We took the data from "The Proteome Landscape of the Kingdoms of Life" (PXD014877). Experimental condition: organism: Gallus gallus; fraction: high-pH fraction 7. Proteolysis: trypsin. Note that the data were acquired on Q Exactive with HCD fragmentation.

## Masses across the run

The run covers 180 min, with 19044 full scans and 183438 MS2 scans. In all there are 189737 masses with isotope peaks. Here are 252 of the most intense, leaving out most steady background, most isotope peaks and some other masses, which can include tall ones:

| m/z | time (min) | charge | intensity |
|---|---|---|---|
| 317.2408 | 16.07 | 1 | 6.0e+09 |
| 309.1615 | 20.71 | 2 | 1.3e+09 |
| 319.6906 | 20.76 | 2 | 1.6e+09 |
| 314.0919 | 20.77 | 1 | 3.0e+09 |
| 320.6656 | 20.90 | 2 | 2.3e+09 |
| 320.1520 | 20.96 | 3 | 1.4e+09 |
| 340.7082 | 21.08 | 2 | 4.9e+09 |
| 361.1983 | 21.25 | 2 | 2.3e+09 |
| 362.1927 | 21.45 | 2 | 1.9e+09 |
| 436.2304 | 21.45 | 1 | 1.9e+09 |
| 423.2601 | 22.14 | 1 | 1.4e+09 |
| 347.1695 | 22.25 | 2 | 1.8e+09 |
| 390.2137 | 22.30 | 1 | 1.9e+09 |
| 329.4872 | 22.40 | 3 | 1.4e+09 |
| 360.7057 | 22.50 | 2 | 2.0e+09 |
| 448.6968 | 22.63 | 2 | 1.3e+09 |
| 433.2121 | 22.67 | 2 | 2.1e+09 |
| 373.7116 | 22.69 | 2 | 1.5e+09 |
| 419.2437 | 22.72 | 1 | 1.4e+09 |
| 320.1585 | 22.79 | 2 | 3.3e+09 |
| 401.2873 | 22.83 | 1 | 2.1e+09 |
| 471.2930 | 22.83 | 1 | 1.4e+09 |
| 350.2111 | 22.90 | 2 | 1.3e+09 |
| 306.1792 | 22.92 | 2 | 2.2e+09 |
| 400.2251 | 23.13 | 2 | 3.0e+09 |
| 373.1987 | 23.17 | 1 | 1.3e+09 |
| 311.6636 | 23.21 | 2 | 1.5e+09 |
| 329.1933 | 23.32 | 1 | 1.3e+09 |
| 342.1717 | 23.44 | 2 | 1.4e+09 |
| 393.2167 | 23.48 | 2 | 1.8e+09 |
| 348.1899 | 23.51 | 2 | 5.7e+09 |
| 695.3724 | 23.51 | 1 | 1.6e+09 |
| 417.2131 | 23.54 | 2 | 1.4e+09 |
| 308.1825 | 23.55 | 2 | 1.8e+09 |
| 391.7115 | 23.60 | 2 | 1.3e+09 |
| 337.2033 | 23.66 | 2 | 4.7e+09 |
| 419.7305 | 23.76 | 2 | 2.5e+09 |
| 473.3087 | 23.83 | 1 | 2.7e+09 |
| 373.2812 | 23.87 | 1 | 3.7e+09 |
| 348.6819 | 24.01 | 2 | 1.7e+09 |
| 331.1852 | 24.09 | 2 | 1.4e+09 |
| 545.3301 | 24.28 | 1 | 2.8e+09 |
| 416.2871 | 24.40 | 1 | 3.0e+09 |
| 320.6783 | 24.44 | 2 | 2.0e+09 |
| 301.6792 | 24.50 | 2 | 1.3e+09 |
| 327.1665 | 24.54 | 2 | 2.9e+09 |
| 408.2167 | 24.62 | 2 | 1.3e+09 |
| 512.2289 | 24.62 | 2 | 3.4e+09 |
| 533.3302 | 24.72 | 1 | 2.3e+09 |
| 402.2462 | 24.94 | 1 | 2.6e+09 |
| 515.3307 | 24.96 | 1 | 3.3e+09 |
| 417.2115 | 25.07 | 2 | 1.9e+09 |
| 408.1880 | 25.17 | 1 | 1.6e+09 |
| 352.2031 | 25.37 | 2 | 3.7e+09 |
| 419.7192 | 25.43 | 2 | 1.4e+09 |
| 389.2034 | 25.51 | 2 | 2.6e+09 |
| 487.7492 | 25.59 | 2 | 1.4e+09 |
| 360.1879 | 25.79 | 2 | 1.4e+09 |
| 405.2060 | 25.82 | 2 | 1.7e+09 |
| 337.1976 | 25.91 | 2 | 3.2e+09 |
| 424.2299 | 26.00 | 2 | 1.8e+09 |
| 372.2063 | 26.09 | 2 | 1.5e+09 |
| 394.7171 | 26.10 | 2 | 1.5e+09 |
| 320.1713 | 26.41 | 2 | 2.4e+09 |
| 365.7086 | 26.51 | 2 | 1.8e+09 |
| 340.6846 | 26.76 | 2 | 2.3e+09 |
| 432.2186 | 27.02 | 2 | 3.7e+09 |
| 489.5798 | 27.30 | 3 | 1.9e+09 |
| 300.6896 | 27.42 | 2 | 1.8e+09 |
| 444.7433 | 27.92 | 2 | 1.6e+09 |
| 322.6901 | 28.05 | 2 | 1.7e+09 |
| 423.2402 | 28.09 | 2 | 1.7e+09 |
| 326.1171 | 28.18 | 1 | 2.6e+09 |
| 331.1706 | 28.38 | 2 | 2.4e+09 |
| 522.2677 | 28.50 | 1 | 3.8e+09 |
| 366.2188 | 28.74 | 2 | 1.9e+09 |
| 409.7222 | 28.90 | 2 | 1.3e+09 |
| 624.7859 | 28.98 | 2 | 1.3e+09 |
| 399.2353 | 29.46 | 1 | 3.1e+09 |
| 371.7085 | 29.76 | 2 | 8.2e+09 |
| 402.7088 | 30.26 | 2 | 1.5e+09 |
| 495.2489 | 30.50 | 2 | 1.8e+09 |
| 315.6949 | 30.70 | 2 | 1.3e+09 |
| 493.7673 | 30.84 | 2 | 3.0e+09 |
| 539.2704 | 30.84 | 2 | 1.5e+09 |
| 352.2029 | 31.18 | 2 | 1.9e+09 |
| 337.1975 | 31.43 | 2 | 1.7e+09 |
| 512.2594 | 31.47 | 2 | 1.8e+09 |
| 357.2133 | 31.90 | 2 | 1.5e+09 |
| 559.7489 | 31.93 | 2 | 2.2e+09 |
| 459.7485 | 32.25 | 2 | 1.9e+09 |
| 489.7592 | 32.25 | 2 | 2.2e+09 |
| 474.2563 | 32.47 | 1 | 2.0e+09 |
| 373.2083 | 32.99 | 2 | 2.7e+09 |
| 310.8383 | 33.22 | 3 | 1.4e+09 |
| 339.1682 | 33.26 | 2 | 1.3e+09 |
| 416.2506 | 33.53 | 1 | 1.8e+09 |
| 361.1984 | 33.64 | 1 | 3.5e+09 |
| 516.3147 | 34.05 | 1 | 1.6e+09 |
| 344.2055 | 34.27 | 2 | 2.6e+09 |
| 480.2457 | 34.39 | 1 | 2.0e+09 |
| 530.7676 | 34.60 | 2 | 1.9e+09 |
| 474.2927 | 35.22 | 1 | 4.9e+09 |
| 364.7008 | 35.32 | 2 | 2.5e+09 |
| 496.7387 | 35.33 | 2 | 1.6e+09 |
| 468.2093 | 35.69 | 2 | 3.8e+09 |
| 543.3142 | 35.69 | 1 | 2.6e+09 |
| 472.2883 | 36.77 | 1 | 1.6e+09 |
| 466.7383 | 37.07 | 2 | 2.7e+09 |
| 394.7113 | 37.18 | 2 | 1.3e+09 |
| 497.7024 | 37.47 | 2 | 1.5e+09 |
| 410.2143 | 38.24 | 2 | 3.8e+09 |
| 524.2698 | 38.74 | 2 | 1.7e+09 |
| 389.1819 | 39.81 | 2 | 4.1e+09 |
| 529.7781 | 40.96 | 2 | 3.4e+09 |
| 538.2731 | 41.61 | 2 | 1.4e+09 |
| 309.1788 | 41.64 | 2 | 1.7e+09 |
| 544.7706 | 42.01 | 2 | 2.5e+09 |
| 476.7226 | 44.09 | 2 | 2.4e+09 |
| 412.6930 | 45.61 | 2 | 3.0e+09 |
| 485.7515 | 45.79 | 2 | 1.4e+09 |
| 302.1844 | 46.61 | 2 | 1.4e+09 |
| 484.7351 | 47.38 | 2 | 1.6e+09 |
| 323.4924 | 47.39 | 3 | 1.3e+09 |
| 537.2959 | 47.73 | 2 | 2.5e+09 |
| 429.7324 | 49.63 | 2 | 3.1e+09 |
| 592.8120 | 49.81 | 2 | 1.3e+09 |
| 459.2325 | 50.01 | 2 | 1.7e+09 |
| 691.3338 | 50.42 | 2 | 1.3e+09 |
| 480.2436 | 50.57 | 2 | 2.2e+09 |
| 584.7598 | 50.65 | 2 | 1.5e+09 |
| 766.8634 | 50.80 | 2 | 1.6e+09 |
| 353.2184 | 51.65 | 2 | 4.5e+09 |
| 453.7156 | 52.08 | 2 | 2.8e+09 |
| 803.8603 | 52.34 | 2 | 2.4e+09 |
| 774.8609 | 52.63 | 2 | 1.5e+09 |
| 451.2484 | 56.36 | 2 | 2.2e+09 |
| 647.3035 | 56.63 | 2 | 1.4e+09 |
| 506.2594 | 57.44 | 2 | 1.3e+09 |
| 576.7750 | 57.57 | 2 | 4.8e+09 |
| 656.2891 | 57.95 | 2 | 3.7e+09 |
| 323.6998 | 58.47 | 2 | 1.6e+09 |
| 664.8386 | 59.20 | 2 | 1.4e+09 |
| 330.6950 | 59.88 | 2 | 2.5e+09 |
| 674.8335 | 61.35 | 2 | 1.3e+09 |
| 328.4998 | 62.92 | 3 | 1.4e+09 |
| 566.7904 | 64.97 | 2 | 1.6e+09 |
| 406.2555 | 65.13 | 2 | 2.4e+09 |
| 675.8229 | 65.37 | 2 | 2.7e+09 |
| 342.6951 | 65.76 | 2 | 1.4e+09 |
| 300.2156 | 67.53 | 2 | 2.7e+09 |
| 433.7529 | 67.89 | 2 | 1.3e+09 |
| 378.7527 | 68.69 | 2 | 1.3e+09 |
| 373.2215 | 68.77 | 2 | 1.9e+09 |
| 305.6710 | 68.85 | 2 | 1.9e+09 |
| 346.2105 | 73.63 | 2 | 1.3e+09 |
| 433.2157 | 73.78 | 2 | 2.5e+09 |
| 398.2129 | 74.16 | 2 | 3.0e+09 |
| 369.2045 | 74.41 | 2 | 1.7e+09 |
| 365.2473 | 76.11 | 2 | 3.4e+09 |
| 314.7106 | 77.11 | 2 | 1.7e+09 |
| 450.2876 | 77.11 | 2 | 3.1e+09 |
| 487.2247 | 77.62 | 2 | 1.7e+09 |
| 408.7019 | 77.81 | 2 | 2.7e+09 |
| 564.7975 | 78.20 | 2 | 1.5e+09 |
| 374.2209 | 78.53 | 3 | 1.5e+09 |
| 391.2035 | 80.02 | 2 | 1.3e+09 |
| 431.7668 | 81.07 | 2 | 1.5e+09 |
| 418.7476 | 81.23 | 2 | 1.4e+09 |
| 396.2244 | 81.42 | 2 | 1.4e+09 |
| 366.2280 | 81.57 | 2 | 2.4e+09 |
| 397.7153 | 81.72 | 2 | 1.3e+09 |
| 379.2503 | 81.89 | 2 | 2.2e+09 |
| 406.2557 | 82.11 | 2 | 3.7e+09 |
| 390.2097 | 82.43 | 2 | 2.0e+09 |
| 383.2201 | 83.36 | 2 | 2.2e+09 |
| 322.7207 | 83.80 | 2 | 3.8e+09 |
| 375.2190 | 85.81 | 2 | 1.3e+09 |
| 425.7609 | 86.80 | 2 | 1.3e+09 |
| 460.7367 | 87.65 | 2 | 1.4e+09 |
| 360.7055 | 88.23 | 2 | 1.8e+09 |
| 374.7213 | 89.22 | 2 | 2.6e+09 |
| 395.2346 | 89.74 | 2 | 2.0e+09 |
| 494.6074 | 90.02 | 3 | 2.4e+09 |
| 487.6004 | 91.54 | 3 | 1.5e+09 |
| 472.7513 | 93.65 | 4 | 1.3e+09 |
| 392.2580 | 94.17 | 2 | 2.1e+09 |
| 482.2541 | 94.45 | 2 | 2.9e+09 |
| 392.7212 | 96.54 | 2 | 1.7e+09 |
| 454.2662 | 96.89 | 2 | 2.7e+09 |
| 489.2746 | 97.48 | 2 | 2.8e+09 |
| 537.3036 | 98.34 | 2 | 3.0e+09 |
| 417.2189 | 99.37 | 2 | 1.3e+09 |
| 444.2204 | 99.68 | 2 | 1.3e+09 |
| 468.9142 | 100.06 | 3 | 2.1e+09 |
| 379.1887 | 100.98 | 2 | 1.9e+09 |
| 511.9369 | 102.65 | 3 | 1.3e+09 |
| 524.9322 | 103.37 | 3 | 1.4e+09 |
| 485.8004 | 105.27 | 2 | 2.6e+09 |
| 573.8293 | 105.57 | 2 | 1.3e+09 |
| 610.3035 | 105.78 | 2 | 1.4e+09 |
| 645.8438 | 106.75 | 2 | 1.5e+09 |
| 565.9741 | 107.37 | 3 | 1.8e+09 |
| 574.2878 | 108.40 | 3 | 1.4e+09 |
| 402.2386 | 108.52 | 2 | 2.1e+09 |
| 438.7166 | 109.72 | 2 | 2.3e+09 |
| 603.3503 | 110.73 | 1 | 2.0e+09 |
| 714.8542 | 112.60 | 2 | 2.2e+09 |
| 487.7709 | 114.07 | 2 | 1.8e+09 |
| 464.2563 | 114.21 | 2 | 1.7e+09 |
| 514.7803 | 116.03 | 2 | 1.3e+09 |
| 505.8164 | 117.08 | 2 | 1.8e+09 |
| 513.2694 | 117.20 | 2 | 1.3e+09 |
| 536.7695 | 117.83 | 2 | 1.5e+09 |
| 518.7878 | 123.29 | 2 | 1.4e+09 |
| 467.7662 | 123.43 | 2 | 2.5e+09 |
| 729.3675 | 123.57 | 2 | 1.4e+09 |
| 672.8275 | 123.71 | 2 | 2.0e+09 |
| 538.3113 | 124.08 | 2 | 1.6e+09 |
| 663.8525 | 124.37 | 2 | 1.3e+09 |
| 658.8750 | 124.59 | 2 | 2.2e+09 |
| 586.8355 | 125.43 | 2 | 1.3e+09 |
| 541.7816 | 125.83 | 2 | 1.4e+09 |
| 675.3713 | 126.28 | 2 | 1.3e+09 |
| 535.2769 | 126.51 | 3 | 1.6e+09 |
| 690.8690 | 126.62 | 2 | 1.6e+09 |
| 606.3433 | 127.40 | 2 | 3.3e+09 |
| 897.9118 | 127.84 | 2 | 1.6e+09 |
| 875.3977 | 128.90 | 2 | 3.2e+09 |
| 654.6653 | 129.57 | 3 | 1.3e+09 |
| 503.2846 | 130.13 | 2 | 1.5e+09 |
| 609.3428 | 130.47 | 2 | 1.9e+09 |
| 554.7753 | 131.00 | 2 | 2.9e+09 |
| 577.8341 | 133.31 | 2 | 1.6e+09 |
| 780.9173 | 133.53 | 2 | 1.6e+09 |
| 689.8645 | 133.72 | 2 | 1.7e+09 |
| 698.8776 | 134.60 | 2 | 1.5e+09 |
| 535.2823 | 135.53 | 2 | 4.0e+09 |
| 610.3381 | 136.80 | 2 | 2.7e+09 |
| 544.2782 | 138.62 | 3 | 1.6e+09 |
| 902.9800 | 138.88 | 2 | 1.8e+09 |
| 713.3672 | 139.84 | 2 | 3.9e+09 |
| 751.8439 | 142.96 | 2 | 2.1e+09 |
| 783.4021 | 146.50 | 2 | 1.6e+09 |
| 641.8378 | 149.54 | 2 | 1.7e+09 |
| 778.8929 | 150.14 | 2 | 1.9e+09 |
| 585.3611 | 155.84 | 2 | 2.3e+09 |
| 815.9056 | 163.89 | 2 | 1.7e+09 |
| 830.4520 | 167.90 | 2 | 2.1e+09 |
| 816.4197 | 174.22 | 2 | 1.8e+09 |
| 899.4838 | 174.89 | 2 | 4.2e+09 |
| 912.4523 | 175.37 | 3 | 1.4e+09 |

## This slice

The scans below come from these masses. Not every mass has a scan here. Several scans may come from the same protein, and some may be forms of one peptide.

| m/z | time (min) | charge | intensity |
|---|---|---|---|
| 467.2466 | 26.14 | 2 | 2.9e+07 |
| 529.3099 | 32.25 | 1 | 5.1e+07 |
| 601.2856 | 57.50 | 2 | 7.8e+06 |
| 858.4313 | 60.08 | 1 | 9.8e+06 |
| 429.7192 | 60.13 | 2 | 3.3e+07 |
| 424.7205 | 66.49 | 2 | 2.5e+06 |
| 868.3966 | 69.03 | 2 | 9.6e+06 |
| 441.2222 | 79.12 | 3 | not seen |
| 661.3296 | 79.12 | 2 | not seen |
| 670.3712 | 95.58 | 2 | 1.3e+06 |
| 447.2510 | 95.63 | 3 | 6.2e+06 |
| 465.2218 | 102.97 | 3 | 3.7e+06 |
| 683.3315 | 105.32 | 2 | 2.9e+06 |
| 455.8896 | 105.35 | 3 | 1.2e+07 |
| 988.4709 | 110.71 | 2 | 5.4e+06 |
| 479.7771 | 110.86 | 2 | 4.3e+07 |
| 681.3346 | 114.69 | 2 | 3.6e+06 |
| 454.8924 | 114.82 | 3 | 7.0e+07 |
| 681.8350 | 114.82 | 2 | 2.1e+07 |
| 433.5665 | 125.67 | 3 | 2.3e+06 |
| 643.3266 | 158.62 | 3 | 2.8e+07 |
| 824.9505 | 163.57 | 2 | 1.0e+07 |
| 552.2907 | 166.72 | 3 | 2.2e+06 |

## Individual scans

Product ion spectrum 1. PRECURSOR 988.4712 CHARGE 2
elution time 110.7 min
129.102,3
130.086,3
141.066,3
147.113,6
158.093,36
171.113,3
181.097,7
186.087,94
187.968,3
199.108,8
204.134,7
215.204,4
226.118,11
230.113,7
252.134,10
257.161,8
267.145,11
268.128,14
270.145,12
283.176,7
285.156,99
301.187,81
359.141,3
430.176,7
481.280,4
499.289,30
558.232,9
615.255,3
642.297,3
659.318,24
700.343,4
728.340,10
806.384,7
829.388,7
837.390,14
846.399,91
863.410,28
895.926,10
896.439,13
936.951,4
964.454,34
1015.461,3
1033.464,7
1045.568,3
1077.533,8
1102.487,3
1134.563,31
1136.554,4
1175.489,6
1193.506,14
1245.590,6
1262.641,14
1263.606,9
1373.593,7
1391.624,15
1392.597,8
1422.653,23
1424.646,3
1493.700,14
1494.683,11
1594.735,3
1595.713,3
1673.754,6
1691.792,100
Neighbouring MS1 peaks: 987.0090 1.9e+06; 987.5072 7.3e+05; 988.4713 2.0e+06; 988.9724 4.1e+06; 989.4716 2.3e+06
Assigned peaks:
- y1-H2O, 129.102
- y1-NH3, 130.086
- y1, 147.113
- a2, 158.093
- internal AV, 171.113
- internal PT-H2O, 181.097
- b2, 186.087
- internal PT, 199.108
- y2, 204.134
- internal PTA-H2O, 252.134
- a3, 257.161
- b3-H2O, 267.145
- b3-NH3, 268.128
- internal PTA, 270.145
- y3-H2O, 283.176
- b3, 285.156
- y3, 301.187
- internal C[Carbamidomethyl]PT, 359.141
- internal PTAC[Carbamidomethyl], 430.176
- y5-H2O, 481.280
- y5, 499.289
- internal PTAC[Carbamidomethyl]Q, 558.232
- internal PTAC[Carbamidomethyl]QG, 615.255
- y6-NH3, 642.297
- y6, 659.318
- y7, 806.384
- y16-H2O^2, 837.390
- y16^2, 846.399
- y8, 863.410
- y17^2, 895.926
- y9, 964.454
- y10, 1077.533
- y11, 1134.563
- y12-NH3, 1245.590
- y13, 1422.653
- y14, 1493.700
- y15, 1594.735
- y16, 1691.792
Peptide candidates:
1. NAVPTAC[Carbamidomethyl]QGLTGFC[Carbamidomethyl]PTPGK (99%)

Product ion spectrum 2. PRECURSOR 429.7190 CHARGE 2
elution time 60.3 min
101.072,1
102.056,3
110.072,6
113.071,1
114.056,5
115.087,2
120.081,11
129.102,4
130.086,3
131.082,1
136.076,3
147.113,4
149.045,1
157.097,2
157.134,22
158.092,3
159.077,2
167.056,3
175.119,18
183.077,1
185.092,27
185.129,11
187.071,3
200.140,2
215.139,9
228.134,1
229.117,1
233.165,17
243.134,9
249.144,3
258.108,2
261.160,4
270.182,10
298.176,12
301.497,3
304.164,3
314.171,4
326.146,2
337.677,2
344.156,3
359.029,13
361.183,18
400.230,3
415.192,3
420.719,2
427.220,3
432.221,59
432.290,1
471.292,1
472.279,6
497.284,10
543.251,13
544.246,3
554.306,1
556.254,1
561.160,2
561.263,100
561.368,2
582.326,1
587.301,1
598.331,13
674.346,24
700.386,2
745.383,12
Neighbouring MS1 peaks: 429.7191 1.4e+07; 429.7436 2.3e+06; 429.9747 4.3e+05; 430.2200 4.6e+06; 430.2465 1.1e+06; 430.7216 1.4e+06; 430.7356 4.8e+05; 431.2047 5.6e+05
Assigned peaks:
- imm(E), 102.056
- b1, 114.056
- a2, 157.097
- internal AL-CO, 157.134
- y1-NH3, 158.092
- internal GE-CO, 159.077
- y1, 175.119
- b2, 185.092
- internal AL, 185.129
- internal GE, 187.071
- internal LE-CO, 215.139
- internal LE, 243.134
- internal EAG, 258.108
- a3, 270.182
- b3, 298.176
- y2, 304.164
- internal ALE, 314.171
- y6^2, 337.677
- y3-NH3, 344.156
- y3, 361.183
- y4-NH3, 415.192
- parent-H2O^2, 420.719
- b4, 427.220
- y4, 432.221
- y5-H2O, 543.251
- y5, 561.263
- y6, 674.346
- y7, 745.383
Peptide candidates:
1. [Acetyl]-AALEAGER (98%)

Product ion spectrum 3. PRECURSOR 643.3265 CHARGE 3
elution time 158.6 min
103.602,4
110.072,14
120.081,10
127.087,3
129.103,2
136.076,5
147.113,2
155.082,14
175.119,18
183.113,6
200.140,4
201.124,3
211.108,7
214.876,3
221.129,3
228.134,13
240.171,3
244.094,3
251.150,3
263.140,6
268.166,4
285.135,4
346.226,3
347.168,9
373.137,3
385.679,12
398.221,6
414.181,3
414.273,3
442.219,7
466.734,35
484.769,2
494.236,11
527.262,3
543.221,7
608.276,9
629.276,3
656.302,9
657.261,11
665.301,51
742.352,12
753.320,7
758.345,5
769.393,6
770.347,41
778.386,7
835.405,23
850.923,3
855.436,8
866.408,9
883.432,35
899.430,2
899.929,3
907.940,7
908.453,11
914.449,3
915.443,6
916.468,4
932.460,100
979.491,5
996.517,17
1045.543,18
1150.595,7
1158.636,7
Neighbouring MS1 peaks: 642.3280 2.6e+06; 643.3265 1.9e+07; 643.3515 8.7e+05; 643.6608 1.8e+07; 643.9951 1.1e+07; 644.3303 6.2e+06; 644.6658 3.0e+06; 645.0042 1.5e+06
Assigned peaks:
- imm(H), 110.072
- imm(F), 120.081
- internal PG-CO, 127.087
- internal PG, 155.082
- y1, 175.119
- a2, 200.140
- b2-NH3, 211.108
- b2, 228.134
- internal NE, 244.094
- internal HI, 251.150
- internal IPG, 268.166
- internal FH, 285.135
- y3, 347.168
- internal NEE, 373.137
- b6^2, 385.679
- internal FHI, 398.221
- internal EFH, 414.181
- b7^2, 442.219
- y9^2, 466.734
- y4, 494.236
- internal EFHI, 527.262
- internal EEFH, 543.221
- y5, 608.276
- y6, 665.301
- a6, 742.352
- b6-NH3, 753.320
- b6, 770.347
- y7, 778.386
- y8, 835.405
- y15^2, 850.923
- a7, 855.436
- b7-NH3, 866.408
- b7, 883.432
- y16-NH3^2, 899.430
- y16-NH3^2 13C, 899.929
- y16^2, 907.940
- y9-H2O, 914.449
- y9, 932.460
- b8-NH3, 979.491
- b8, 996.517
- y10, 1045.543
- b10, 1150.595
- y11, 1158.636
Peptide candidates:
1. INEEFHIIPGIGNFGDR (99%)

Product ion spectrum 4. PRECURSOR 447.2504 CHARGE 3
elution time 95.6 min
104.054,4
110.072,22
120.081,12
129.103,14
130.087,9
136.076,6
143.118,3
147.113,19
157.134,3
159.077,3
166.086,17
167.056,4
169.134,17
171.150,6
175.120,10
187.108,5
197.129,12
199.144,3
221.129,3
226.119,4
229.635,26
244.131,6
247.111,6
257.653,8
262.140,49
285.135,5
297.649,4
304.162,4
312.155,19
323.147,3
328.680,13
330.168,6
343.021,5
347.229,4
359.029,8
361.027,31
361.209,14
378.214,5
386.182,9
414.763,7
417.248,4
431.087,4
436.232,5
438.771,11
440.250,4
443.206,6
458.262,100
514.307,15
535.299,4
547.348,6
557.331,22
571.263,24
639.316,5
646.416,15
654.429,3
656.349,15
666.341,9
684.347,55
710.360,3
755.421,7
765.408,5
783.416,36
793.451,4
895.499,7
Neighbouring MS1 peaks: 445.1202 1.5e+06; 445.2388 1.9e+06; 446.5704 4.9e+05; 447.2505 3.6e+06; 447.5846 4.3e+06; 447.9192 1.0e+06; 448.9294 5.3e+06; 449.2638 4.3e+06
Assigned peaks:
- imm(H), 110.072
- imm(F), 120.081
- y1-H2O, 129.103
- y1-NH3, 130.087
- y1, 147.113
- internal VP-CO, 169.134
- internal VV-CO, 171.150
- internal VP, 197.129
- internal VV, 199.144
- a2, 221.129
- y4^2, 229.635
- y2-H2O, 244.131
- y2, 262.140
- internal FH, 285.135
- internal PVD, 312.155
- internal HGAG, 323.147
- y3, 361.209
- b3, 386.182
- y4-H2O, 440.250
- b4, 443.206
- y4, 458.262
- y5, 557.331
- b6, 571.263
- a7, 656.349
- b7-H2O, 666.341
- b7, 684.347
- a8, 755.421
- b8-H2O, 765.408
- b8, 783.416
Peptide candidates:
1. TFHGAGLVVPVDK (95%)

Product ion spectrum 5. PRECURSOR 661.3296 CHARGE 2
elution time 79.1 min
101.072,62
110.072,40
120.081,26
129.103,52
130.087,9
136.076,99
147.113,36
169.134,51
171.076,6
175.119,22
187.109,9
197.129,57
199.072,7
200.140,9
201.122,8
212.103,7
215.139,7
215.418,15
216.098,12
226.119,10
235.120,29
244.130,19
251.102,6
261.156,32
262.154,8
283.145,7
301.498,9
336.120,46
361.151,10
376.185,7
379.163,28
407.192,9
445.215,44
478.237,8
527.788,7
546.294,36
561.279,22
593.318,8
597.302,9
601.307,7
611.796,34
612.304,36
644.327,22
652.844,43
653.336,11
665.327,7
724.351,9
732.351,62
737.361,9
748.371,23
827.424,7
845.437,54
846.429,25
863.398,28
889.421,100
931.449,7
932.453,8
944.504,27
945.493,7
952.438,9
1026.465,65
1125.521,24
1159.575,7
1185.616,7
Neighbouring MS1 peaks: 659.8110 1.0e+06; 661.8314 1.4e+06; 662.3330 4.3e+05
Assigned peaks:
- imm(H), 110.072
- imm(F), 120.081
- imm(Y), 136.076
- a2, 169.134
- y1, 175.119
- b2, 197.129
- y2, 262.154
- y5, 601.307
- y10^2, 611.796
- y6, 748.371
- y7, 863.398
- y8, 1026.465
- y9, 1125.521
Peptide candidates:
1. VPVYDFTTHSR (99%)

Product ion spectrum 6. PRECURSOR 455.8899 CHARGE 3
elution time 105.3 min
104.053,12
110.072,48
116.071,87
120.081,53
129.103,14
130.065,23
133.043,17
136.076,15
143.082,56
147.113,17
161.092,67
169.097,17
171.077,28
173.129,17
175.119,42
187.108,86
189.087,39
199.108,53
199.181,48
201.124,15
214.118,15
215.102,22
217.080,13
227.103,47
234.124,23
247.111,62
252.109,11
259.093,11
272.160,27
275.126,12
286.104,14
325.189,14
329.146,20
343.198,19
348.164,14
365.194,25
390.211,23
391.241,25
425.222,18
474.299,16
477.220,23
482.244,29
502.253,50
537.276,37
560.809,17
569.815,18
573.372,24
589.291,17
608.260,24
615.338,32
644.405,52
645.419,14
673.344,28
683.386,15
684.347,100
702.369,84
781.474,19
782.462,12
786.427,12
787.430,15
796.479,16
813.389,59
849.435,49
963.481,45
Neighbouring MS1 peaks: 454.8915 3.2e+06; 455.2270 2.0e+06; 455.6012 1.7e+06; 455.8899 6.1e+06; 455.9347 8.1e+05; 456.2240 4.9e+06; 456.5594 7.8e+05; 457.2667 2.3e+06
Assigned peaks:
- imm(H), 110.072
- imm(F), 120.081
- a2, 161.092
- b2-H2O, 171.077
- y1, 175.119
- b2, 189.087
- b3-H2O, 286.104
- internal DVN, 329.146
- y2-NH3, 348.164
- y2, 365.194
- y6^2, 425.222
- y7^2, 482.244
- y3, 502.253
- y9^2, 589.291
- y4, 615.338
- y5, 702.369
- y6, 849.435
- y7, 963.481
Peptide candidates:
1. STDVNFSLHW[Trp->Kynurenin]R (90%)

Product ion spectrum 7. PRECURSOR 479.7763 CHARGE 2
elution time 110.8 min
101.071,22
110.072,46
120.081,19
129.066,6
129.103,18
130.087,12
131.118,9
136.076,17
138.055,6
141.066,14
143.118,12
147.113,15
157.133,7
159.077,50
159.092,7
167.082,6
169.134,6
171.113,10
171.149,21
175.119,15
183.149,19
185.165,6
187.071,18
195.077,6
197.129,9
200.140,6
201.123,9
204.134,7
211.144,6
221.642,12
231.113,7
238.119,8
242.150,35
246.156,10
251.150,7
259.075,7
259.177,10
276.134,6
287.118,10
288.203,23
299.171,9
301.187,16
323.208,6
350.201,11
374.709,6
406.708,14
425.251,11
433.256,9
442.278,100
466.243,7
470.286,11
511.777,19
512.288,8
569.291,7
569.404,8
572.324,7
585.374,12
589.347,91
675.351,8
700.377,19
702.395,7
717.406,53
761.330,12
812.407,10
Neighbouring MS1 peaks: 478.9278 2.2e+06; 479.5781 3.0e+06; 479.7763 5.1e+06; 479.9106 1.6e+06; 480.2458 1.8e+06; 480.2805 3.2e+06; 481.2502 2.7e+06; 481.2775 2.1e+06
Assigned peaks:
- a2, 101.071
- imm(F), 120.081
- b2, 129.066
- y1, 175.119
- y4^2, 221.642
- b3, 242.150
- internal GLQ, 299.171
- y4-NH3, 425.251
- y4, 442.278
- y5-NH3, 572.324
- y5, 589.347
- y6-NH3, 700.377
- y6, 717.406
Peptide candidates:
1. AGLQFPIGR (99%)

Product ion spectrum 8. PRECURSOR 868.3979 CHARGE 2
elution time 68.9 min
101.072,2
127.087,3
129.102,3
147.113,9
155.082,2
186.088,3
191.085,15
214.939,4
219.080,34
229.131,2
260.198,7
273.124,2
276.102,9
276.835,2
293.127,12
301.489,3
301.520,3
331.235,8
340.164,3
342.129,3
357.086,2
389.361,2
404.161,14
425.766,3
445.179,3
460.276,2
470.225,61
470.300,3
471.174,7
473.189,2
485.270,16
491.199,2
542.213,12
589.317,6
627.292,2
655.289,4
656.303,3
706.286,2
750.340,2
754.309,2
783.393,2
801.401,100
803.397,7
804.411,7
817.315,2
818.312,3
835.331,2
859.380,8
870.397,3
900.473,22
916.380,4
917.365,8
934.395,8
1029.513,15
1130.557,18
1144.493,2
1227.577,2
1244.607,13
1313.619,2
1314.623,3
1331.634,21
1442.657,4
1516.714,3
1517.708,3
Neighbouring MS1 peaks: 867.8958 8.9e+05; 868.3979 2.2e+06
Assigned peaks:
- imm(Q), 101.072
- y1-H2O, 129.102
- y1, 147.113
- b2-CH4SO, 155.082
- internal GQ, 186.088
- a2, 191.085
- b2, 219.080
- y2, 260.198
- b3, 276.102
- y3, 331.235
- b4-CH4SO, 340.164
- internal PDE, 342.129
- b4, 404.161
- y4, 460.276
- internal PDEE, 471.174
- b5-H2O, 473.189
- b5, 491.199
- internal PDEEA, 542.213
- y5, 589.317
- b7, 706.286
- y14-NH3^2, 750.340
- y7-H2O, 783.393
- y7, 801.401
- b8-H2O, 817.315
- b8-H2O 13C, 818.312
- b8, 835.331
- parent-NH3^2, 859.380
- b9-CH4SO, 870.397
- y8, 900.473
- b9-H2O, 916.380
- b9-NH3, 917.365
- b9, 934.395
- y9, 1029.513
- y10, 1130.557
- y11-NH3, 1227.577
- y11, 1244.607
- y12-H2O, 1313.619
- y12-NH3, 1314.623
- y12, 1331.634
- y13-NH3, 1442.657
- y14, 1516.714
- y14 13C, 1517.708
Peptide candidates:
1. M[Oxidation]AGQSNTEVPDEEALK isolated at M+1 (99%)

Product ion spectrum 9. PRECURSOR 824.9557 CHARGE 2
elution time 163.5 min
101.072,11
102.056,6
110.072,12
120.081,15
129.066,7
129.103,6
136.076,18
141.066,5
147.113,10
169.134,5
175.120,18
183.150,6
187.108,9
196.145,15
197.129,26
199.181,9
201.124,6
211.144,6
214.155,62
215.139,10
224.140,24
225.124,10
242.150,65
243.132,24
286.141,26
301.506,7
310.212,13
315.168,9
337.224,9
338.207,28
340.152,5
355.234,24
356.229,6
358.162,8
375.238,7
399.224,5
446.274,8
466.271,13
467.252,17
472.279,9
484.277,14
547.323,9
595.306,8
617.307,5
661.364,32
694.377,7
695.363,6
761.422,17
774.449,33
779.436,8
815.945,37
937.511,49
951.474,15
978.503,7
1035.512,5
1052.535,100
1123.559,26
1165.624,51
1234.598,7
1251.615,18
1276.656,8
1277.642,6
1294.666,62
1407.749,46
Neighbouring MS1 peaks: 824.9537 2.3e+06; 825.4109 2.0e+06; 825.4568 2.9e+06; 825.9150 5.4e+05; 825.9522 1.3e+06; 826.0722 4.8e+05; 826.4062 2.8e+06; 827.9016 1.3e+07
Assigned peaks:
- a1, 101.072
- imm(E), 102.056
- imm(Y), 136.076
- y1, 175.120
- internal SI, 201.124
- a2, 214.155
- internal IE-CO, 215.139
- b2-H2O, 224.140
- b2-NH3, 225.124
- b2, 242.150
- internal IE, 243.132
- b3-H2O, 337.224
- b3-NH3, 338.207
- internal ELD-H2O, 340.152
- b3, 355.234
- internal ELD, 358.162
- y3, 375.238
- y4, 446.274
- b4-H2O, 466.271
- b4-NH3, 467.252
- b4, 484.277
- y5, 547.323
- y6, 661.364
- b6-H2O, 694.377
- b6-NH3, 695.363
- y7, 774.449
- parent-H2O^2, 815.945
- y8, 937.511
- y9-NH3, 1035.512
- y9, 1052.535
- y10, 1165.624
- y11-H2O, 1276.656
- y11-NH3, 1277.642
- y11, 1294.666
- y12, 1407.749
Peptide candidates:
1. QLIELDYLNTASIR (90%)
Likely co-fragmented peptide: ADVIQATGDAIC[Carbamidomethyl]IFR [z=2] - b3 286.141, b4 399.224, y4 595.306, y8 951.474, y10 1123.559, y11 1251.615

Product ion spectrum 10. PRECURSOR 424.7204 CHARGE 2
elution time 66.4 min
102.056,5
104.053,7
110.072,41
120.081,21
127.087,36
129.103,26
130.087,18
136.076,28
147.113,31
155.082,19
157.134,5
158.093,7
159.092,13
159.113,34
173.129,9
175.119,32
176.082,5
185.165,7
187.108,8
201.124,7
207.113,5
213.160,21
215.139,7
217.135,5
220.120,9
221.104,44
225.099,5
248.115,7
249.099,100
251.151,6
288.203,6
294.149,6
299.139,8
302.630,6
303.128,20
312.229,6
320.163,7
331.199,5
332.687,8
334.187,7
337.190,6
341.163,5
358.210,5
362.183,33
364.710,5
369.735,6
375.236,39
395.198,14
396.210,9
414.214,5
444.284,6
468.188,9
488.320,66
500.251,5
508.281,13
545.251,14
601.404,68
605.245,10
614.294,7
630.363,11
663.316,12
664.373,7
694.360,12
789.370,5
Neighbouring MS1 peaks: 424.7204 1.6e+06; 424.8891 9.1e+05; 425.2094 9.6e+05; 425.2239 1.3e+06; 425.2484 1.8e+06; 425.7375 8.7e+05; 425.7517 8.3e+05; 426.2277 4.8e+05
Assigned peaks:
- imm(M), 104.053
- a2, 127.087
- y1-H2O, 129.103
- y1-NH3, 130.087
- y1, 147.113
- b2, 155.082
- imm(W), 159.092
- y2, 294.149
- y3-CH4SO, 331.199
- b3, 341.163
- y3, 395.198
- y6^2, 396.210
- y4-CH4SO, 444.284
- y4, 508.281
- y5-CH4SO, 630.363
- y5, 694.360
Peptide candidates:
1. GPWLTM[Oxidation]K (99%)

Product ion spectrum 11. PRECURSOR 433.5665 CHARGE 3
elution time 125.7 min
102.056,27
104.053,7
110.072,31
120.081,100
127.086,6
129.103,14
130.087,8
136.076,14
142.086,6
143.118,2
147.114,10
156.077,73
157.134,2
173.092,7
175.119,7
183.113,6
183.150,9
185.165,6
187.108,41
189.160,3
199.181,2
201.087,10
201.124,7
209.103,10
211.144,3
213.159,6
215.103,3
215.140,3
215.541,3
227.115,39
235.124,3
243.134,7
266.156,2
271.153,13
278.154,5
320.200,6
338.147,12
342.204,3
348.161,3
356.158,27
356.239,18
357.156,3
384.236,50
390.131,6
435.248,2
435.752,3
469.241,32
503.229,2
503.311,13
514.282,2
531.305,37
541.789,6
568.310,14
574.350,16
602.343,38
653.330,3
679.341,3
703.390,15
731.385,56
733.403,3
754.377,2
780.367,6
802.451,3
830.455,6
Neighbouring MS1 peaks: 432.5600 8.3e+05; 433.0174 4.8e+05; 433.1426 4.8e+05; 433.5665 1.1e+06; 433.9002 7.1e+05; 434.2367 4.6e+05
Assigned peaks:
- imm(E), 102.056
- imm(H), 110.072
- imm(F), 120.081
- y1, 156.077
- internal AE-CO, 173.092
- internal VI-CO, 185.165
- internal AE, 201.087
- y2-H2O, 209.103
- internal VI, 213.159
- internal IE-CO, 215.140
- y2, 227.115
- y4^2, 235.124
- internal IE, 243.134
- b4^2, 266.156
- b2, 271.153
- y3-H2O, 338.147
- internal EVI, 342.204
- y3, 356.158
- a3, 356.239
- b3, 384.236
- y4, 469.241
- a4, 503.311
- b4-NH3, 514.282
- b4, 531.305
- y5, 568.310
- a5, 574.350
- b5, 602.343
- y6-H2O, 679.341
- a6, 703.390
- b6, 731.385
- b7, 830.455
Peptide candidates:
1. RNLFAEVIEAH (99%)

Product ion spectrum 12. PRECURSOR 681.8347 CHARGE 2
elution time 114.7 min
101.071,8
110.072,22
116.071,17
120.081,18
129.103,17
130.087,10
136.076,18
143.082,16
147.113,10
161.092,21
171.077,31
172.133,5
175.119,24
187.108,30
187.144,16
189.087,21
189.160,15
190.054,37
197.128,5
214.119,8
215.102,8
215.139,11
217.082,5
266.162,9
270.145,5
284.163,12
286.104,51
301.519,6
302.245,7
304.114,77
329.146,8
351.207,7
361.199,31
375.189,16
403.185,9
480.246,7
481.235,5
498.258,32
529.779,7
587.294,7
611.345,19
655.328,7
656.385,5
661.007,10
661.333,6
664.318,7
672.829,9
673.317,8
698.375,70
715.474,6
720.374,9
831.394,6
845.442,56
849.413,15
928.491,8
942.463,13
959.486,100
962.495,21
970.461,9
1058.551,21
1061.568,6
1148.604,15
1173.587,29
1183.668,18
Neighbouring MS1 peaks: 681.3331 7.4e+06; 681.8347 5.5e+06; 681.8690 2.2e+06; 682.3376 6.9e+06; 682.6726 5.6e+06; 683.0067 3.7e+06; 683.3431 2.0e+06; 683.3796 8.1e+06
Assigned peaks:
- imm(H), 110.072
- imm(F), 120.081
- a2, 161.092
- b2-H2O, 171.077
- y1, 175.119
- internal DV-CO, 187.108
- b2, 189.087
- internal VN, 214.119
- internal DV, 215.102
- internal TD, 217.082
- b3-H2O, 286.104
- b3, 304.114
- internal DVN, 329.146
- y2, 361.199
- a4, 375.189
- b4, 403.185
- y7^2, 480.246
- y3-NH3, 481.235
- y3, 498.258
- y8^2, 529.779
- y9^2, 587.294
- y4, 611.345
- y5, 698.375
- y6, 845.442
- y7-NH3, 942.463
- y7, 959.486
- y8, 1058.551
- y9, 1173.587
Peptide candidates:
1. STDVNFSLHWR isolated at M+1 (99%)

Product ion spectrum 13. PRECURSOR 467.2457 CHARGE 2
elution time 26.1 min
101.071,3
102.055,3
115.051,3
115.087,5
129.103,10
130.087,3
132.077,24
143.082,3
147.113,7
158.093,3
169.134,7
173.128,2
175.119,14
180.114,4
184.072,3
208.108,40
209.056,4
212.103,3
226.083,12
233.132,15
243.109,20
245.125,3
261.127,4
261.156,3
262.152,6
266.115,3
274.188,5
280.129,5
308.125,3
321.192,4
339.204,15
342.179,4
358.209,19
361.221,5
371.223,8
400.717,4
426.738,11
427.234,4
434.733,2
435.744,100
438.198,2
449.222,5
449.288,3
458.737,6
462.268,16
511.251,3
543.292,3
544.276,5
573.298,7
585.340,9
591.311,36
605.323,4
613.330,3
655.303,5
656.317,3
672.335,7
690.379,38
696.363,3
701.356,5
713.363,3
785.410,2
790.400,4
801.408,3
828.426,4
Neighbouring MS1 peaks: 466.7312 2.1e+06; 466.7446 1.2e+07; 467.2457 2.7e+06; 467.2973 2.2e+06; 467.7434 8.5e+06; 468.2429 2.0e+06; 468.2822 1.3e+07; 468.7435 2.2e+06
Assigned peaks:
- imm(Q), 101.071
- imm(E), 102.055
- y1-NH3, 158.093
- y1, 175.119
- b2-NH3, 226.083
- b2, 243.109
- y2-NH3, 245.125
- y2, 262.152
- b3, 342.179
- y3, 361.221
- y7-H2O^2, 400.717
- y4, 462.268
- y5-H2O, 573.298
- y5, 591.311
- y6, 690.379
- y7-NH3, 801.408
Peptide candidates:
1. NQVETVSR isolated at M+1 (99%)

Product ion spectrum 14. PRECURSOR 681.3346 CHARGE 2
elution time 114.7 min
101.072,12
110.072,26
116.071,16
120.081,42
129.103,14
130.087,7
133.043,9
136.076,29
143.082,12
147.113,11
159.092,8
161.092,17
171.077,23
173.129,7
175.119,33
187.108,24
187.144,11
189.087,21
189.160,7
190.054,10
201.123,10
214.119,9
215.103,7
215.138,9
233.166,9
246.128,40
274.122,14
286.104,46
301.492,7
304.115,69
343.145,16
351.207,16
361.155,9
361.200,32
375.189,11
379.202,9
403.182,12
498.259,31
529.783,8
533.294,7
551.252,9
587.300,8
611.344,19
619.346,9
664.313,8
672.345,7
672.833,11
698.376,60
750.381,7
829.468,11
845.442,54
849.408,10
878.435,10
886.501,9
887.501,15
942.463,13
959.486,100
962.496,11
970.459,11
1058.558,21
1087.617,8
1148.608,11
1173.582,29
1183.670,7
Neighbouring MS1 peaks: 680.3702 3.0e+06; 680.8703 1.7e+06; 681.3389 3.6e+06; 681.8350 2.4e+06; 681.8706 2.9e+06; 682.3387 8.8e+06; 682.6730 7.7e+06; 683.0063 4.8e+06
Compared with scan 6, the neutral mass is about 3.99 Da lighter. Recurring here: scan 6's b2 and y1. Shifted by that mass: scan 6's y2 to 361.200, y3 to 498.259, y4 to 611.344, y5 to 698.376, y6 to 845.442.
Assigned peaks:
- imm(H), 110.072
- imm(F), 120.081
- imm(W), 159.092
- a2, 161.092
- b2-H2O, 171.077
- internal SL-CO, 173.129
- y1, 175.119
- internal DV-CO, 187.108
- b2, 189.087
- internal SL, 201.123
- internal VN, 214.119
- internal DV, 215.103
- b3-H2O, 286.104
- b3, 304.115
- y2, 361.200
- a4, 375.189
- b4, 403.182
- y3, 498.259
- y8^2, 529.783
- y9^2, 587.300
- y4, 611.344
- y5, 698.376
- y6, 845.442
- y7-NH3, 942.463
- y7, 959.486
- y8, 1058.558
- y9, 1173.582
Peptide candidates:
1. STDVNFSLHWR (99%)

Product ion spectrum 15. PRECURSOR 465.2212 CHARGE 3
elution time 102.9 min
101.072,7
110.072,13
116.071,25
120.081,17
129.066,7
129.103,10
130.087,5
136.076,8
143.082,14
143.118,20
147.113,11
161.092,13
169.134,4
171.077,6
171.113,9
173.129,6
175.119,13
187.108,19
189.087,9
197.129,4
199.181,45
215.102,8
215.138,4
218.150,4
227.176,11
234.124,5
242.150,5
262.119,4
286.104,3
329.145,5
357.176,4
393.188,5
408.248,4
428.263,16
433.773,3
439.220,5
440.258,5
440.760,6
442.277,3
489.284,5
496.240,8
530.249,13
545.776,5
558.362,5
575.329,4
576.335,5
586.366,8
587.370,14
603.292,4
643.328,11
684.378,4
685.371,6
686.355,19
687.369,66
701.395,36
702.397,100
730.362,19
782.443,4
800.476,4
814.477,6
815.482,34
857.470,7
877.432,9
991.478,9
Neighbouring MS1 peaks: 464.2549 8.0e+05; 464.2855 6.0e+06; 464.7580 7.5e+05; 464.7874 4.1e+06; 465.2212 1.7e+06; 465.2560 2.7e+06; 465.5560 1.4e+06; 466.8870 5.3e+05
Relative to scan 14, the neutral mass is about 31.99 Da heavier. Shared peaks include that scan's b2 and y1. Shifted by that mass: scan 14's y2 to 393.188, y3 to 530.249, y4 to 643.328, y5 to 730.362, y6 to 877.432.
Assigned peaks:
- imm(H), 110.072
- imm(F), 120.081
- a2, 161.092
- b2-H2O, 171.077
- y1, 175.119
- b2, 189.087
- b3-H2O, 286.104
- internal DVN, 329.145
- y5-NH3^2, 357.176
- y2, 393.188
- y6^2, 439.220
- y7^2, 496.240
- y3, 530.249
- y8^2, 545.776
- y9^2, 603.292
- y4, 643.328
- y5, 730.362
- y6, 877.432
- y7, 991.478
Peptide candidates:
1. STDVNFSLHW[Dioxidation]R (90%)

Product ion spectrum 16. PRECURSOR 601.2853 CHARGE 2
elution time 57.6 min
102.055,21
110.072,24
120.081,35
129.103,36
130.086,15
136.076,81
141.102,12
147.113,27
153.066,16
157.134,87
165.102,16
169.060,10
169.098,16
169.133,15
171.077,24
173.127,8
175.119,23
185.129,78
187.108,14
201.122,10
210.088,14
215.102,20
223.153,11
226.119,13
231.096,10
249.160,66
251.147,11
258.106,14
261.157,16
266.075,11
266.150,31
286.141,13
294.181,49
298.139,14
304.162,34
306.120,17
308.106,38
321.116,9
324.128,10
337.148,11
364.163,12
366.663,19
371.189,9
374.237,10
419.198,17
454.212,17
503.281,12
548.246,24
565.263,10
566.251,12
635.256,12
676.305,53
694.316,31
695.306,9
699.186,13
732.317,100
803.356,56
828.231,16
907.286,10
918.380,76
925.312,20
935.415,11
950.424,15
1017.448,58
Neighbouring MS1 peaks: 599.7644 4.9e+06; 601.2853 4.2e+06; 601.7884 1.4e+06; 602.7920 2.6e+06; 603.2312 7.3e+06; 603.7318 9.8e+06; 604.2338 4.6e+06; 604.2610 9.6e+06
Assigned peaks:
- imm(E), 102.055
- a2, 157.134
- y1, 175.119
- b2, 185.129
- internal VDA, 286.141
- y2, 304.162
- y6^2, 366.663
- y6, 732.317
- y7, 803.356
- y8, 918.380
- y9, 1017.448
Peptide candidates:
1. AIVDAPTDDER (90%)

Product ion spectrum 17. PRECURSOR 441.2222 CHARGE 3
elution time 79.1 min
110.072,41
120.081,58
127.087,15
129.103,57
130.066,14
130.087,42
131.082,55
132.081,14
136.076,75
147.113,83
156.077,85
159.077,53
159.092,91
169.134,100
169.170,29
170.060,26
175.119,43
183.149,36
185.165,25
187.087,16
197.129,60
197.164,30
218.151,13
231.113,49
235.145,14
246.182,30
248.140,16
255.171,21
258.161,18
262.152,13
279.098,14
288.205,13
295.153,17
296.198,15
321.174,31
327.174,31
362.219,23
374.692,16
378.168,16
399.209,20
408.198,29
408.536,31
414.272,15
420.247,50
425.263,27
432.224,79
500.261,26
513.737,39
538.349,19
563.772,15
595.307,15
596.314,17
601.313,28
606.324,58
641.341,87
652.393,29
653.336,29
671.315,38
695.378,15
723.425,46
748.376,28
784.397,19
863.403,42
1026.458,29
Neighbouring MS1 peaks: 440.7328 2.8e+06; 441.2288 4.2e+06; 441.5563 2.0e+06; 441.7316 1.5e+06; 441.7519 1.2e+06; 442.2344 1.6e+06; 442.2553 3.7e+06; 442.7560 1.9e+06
The same neutral mass as scan 5, in a different charge state and at about the same time. Recurring here: that scan's b2, y1, y2, y5, y6, y7 and y8.
Assigned peaks:
- imm(H), 110.072
- imm(F), 120.081
- imm(Y), 136.076
- a2, 169.134
- y1, 175.119
- b2, 197.129
- y2, 262.152
- b3, 296.198
- y6^2, 374.692
- internal VYD, 378.168
- y3, 399.209
- y10^3, 408.198
- y10^3 13C, 408.536
- y4, 500.261
- y8^2, 513.737
- y5, 601.313
- y6, 748.376
- y7, 863.403
- y8, 1026.458
Peptide candidates:
1. VPVYDFTTHSR (99%)

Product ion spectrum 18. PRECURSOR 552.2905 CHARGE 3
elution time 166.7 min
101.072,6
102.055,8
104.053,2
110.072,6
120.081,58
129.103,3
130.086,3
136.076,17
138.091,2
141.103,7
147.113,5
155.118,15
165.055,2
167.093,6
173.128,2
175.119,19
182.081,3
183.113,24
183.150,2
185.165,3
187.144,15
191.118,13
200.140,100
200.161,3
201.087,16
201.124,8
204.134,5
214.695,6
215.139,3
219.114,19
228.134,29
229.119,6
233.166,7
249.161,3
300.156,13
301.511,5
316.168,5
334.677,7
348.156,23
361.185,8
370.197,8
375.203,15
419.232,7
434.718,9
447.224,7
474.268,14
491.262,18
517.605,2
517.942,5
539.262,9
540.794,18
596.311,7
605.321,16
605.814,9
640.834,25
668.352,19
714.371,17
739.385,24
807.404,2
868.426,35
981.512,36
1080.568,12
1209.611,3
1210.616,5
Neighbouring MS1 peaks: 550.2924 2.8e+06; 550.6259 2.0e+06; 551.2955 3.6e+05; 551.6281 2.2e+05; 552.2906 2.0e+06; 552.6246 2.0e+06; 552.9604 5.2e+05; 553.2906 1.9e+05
Assigned peaks:
- imm(E), 102.055
- imm(H), 110.072
- imm(F), 120.081
- y1, 175.119
- internal FA-CO, 191.118
- a2, 200.140
- internal AE, 201.087
- internal EV-CO, 201.124
- internal FA, 219.114
- b2, 228.134
- internal EV, 229.119
- internal AEV, 300.156
- y5^2, 334.677
- internal FAE, 348.156
- y3, 361.185
- y6^2, 370.197
- b3, 375.203
- y7^2, 434.718
- internal FAEV, 447.224
- y4, 474.268
- y8^2, 491.262
- y9^2, 540.794
- y10-H2O^2, 596.311
- y10^2, 605.321
- y11^2, 640.834
- y5, 668.352
- y12^2, 714.371
- y6, 739.385
- y7, 868.426
- y8, 981.512
- y9, 1080.568
- y10, 1209.611
Peptide candidates:
1. NLFAEVIEAH[Carbamidomethyl]LADR (90%)

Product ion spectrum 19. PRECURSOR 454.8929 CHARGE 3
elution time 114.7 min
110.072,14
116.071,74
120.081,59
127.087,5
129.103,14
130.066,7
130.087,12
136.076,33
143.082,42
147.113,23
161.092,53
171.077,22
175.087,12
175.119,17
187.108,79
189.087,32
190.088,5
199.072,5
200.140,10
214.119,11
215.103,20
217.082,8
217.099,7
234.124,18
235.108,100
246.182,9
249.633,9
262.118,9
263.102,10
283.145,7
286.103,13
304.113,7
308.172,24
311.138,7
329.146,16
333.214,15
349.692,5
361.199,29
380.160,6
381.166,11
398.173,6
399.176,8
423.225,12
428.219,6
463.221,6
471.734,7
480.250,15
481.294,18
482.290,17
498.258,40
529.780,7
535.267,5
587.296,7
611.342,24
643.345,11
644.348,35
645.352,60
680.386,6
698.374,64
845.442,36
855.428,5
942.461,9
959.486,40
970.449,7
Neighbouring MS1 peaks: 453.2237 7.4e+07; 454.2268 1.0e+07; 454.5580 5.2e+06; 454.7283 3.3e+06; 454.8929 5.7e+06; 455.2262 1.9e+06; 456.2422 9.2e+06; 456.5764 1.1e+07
Assigned peaks:
- imm(H), 110.072
- imm(F), 120.081
- a2, 161.092
- b2-H2O, 171.077
- y1, 175.119
- b2, 189.087
- b2 13C, 190.088
- y3^2, 249.633
- b3-H2O, 286.103
- b3, 304.113
- internal DVN, 329.146
- y5^2, 349.692
- y2, 361.199
- y6^2, 423.225
- y7-NH3^2, 471.734
- y7^2, 480.250
- y3, 498.258
- y8^2, 529.780
- y9^2, 587.296
- y4, 611.342
- y5, 698.374
- y6, 845.442
- y7-NH3, 942.461
- y7, 959.486
Peptide candidates:
1. STDVNFSLHWR isolated at M+1 (99%)

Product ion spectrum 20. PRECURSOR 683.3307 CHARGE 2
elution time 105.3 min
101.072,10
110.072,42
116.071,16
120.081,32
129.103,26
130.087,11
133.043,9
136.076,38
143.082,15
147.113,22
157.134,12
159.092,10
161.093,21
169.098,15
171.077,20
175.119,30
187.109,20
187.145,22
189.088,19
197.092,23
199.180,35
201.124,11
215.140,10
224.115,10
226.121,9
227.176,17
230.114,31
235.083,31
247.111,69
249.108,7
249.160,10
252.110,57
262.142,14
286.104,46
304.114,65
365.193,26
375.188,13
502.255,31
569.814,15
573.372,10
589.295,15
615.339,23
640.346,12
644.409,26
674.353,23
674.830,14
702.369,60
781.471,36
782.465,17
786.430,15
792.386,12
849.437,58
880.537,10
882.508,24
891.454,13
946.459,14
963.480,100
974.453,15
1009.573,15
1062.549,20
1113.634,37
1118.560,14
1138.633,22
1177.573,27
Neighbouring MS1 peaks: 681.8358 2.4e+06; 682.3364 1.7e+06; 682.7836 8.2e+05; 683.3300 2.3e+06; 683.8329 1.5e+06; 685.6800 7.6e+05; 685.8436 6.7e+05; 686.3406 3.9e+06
The same neutral mass as scan 6, in a different charge state and at about the same time. Recurring here: that scan's y1, y2, y3, y4, y5, y6, y7 and y9^2.
Assigned peaks:
- imm(H), 110.072
- imm(F), 120.081
- imm(W), 159.092
- a2, 161.093
- b2-H2O, 171.077
- y1, 175.119
- b2, 189.088
- internal SL, 201.124
- b3-H2O, 286.104
- b3, 304.114
- y2, 365.193
- y3, 502.255
- y9^2, 589.295
- y4, 615.339
- y5, 702.369
- y6, 849.437
- y7-NH3, 946.459
- y7, 963.480
- y8, 1062.549
- y9, 1177.573
Peptide candidates:
1. STDVNFSLHW[Trp->Kynurenin]R (90%)

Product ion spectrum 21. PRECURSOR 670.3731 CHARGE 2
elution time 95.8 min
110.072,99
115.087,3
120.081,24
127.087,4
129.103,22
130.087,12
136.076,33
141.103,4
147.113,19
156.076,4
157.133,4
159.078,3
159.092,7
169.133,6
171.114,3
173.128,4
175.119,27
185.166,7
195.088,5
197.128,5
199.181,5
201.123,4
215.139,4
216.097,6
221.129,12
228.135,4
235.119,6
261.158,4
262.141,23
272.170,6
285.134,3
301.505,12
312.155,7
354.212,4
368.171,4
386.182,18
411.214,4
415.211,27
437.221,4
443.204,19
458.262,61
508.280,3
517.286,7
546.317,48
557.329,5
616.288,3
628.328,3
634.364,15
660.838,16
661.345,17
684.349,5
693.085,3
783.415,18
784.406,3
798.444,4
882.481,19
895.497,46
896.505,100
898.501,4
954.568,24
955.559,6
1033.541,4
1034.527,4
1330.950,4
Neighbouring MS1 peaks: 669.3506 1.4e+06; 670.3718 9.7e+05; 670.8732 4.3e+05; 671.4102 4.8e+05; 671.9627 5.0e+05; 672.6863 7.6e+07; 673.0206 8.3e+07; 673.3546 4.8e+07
The same neutral mass as scan 4, at another charge and at about the same time. The peaks in common include that scan's b3, b4, b7, b8, y1, y2, y4 and y5.
Assigned peaks:
- imm(H), 110.072
- imm(F), 120.081
- y1-H2O, 129.103
- y1-NH3, 130.087
- y1, 147.113
- internal VP-CO, 169.133
- internal GL, 171.114
- internal HG, 195.088
- internal VP, 197.128
- a2, 221.129
- y2, 262.141
- internal FH, 285.134
- internal PVD, 312.155
- b3-H2O, 368.171
- b3, 386.182
- a4, 415.211
- b4, 443.204
- y4, 458.262
- y11^2, 546.317
- y5, 557.329
- b7, 684.349
- b8, 783.415
- b9, 882.481
- y10, 954.568
Peptide candidates:
1. TFHGAGLVVPVDK (95%)

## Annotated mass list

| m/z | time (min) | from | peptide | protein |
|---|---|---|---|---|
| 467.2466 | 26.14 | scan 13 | NQVETVSR isolated at M+1 | DDX20 |
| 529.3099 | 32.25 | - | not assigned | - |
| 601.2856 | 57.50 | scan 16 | AIVDAPTDDER | HPF1 |
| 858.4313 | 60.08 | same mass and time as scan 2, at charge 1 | [Acetyl]-AALEAGER | Uridine-cytidine kinase (A0A8V0Y5G1) |
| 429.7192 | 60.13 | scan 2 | [Acetyl]-AALEAGER | Uridine-cytidine kinase (A0A8V0Y5G1) |
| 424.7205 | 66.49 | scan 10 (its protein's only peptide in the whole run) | GPWLTM[Oxidation]K | HROB (rests on one peptide) |
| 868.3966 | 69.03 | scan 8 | M[Oxidation]AGQSNTEVPDEEALK isolated at M+1 | DDX20 |
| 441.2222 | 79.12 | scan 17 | VPVYDFTTHSR | Uridine-cytidine kinase (A0A8V0Y5G1) |
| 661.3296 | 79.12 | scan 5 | VPVYDFTTHSR | Uridine-cytidine kinase (A0A8V0Y5G1) |
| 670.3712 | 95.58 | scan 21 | TFHGAGLVVPVDK | HPF1 |
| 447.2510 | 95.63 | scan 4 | TFHGAGLVVPVDK | HPF1 |
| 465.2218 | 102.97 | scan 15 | STDVNFSLHW[Dioxidation]R | HPF1 |
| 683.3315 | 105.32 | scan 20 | STDVNFSLHW[Trp->Kynurenin]R | HPF1 |
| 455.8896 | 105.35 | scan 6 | STDVNFSLHW[Trp->Kynurenin]R | HPF1 |
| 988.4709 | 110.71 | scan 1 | NAVPTAC[Carbamidomethyl]QGLTGFC[Carbamidomethyl]PTPGK | DDX20 |
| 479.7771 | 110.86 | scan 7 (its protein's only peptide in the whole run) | AGLQFPIGR | Histone H2A (A0A438H7S6) (rests on one peptide) |
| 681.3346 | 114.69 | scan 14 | STDVNFSLHWR | HPF1 |
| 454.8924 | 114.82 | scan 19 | STDVNFSLHWR isolated at M+1 | HPF1 |
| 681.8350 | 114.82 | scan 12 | STDVNFSLHWR isolated at M+1 | HPF1 |
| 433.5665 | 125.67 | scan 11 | RNLFAEVIEAH | HPF1 |
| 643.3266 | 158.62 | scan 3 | INEEFHIIPGIGNFGDR | Uridine-cytidine kinase (A0A8V0Y5G1) |
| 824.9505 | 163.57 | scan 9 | QLIELDYLNTASIR | DDX20 |
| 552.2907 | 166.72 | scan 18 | NLFAEVIEAH[Carbamidomethyl]LADR | HPF1 |

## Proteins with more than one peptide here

- Scans 1, 8, 9 and 13: 4 peptides of Probable ATP-dependent RNA helicase DDX20 (DDX20, F1P5C0). These scans cover residues 152-165, 501-524 and 636-654 of its 767 residues.
- Scans 2, 3, 5 and 17: 3 peptides of Uridine-cytidine kinase (LOC776992, A0A8V0Y5G1). These scans cover residues 2-9, 166-176 and 498-514 of its 532 residues.
- Scans 4, 6, 11, 12, 14, 15, 16, 18, 19, 20 and 21: 5 peptides of Histone PARylation factor 1 (HPF1, A0A8V0Y6A5). These scans cover residues 120-130, 244-256, 277-287 and 345-359 of its 369 residues.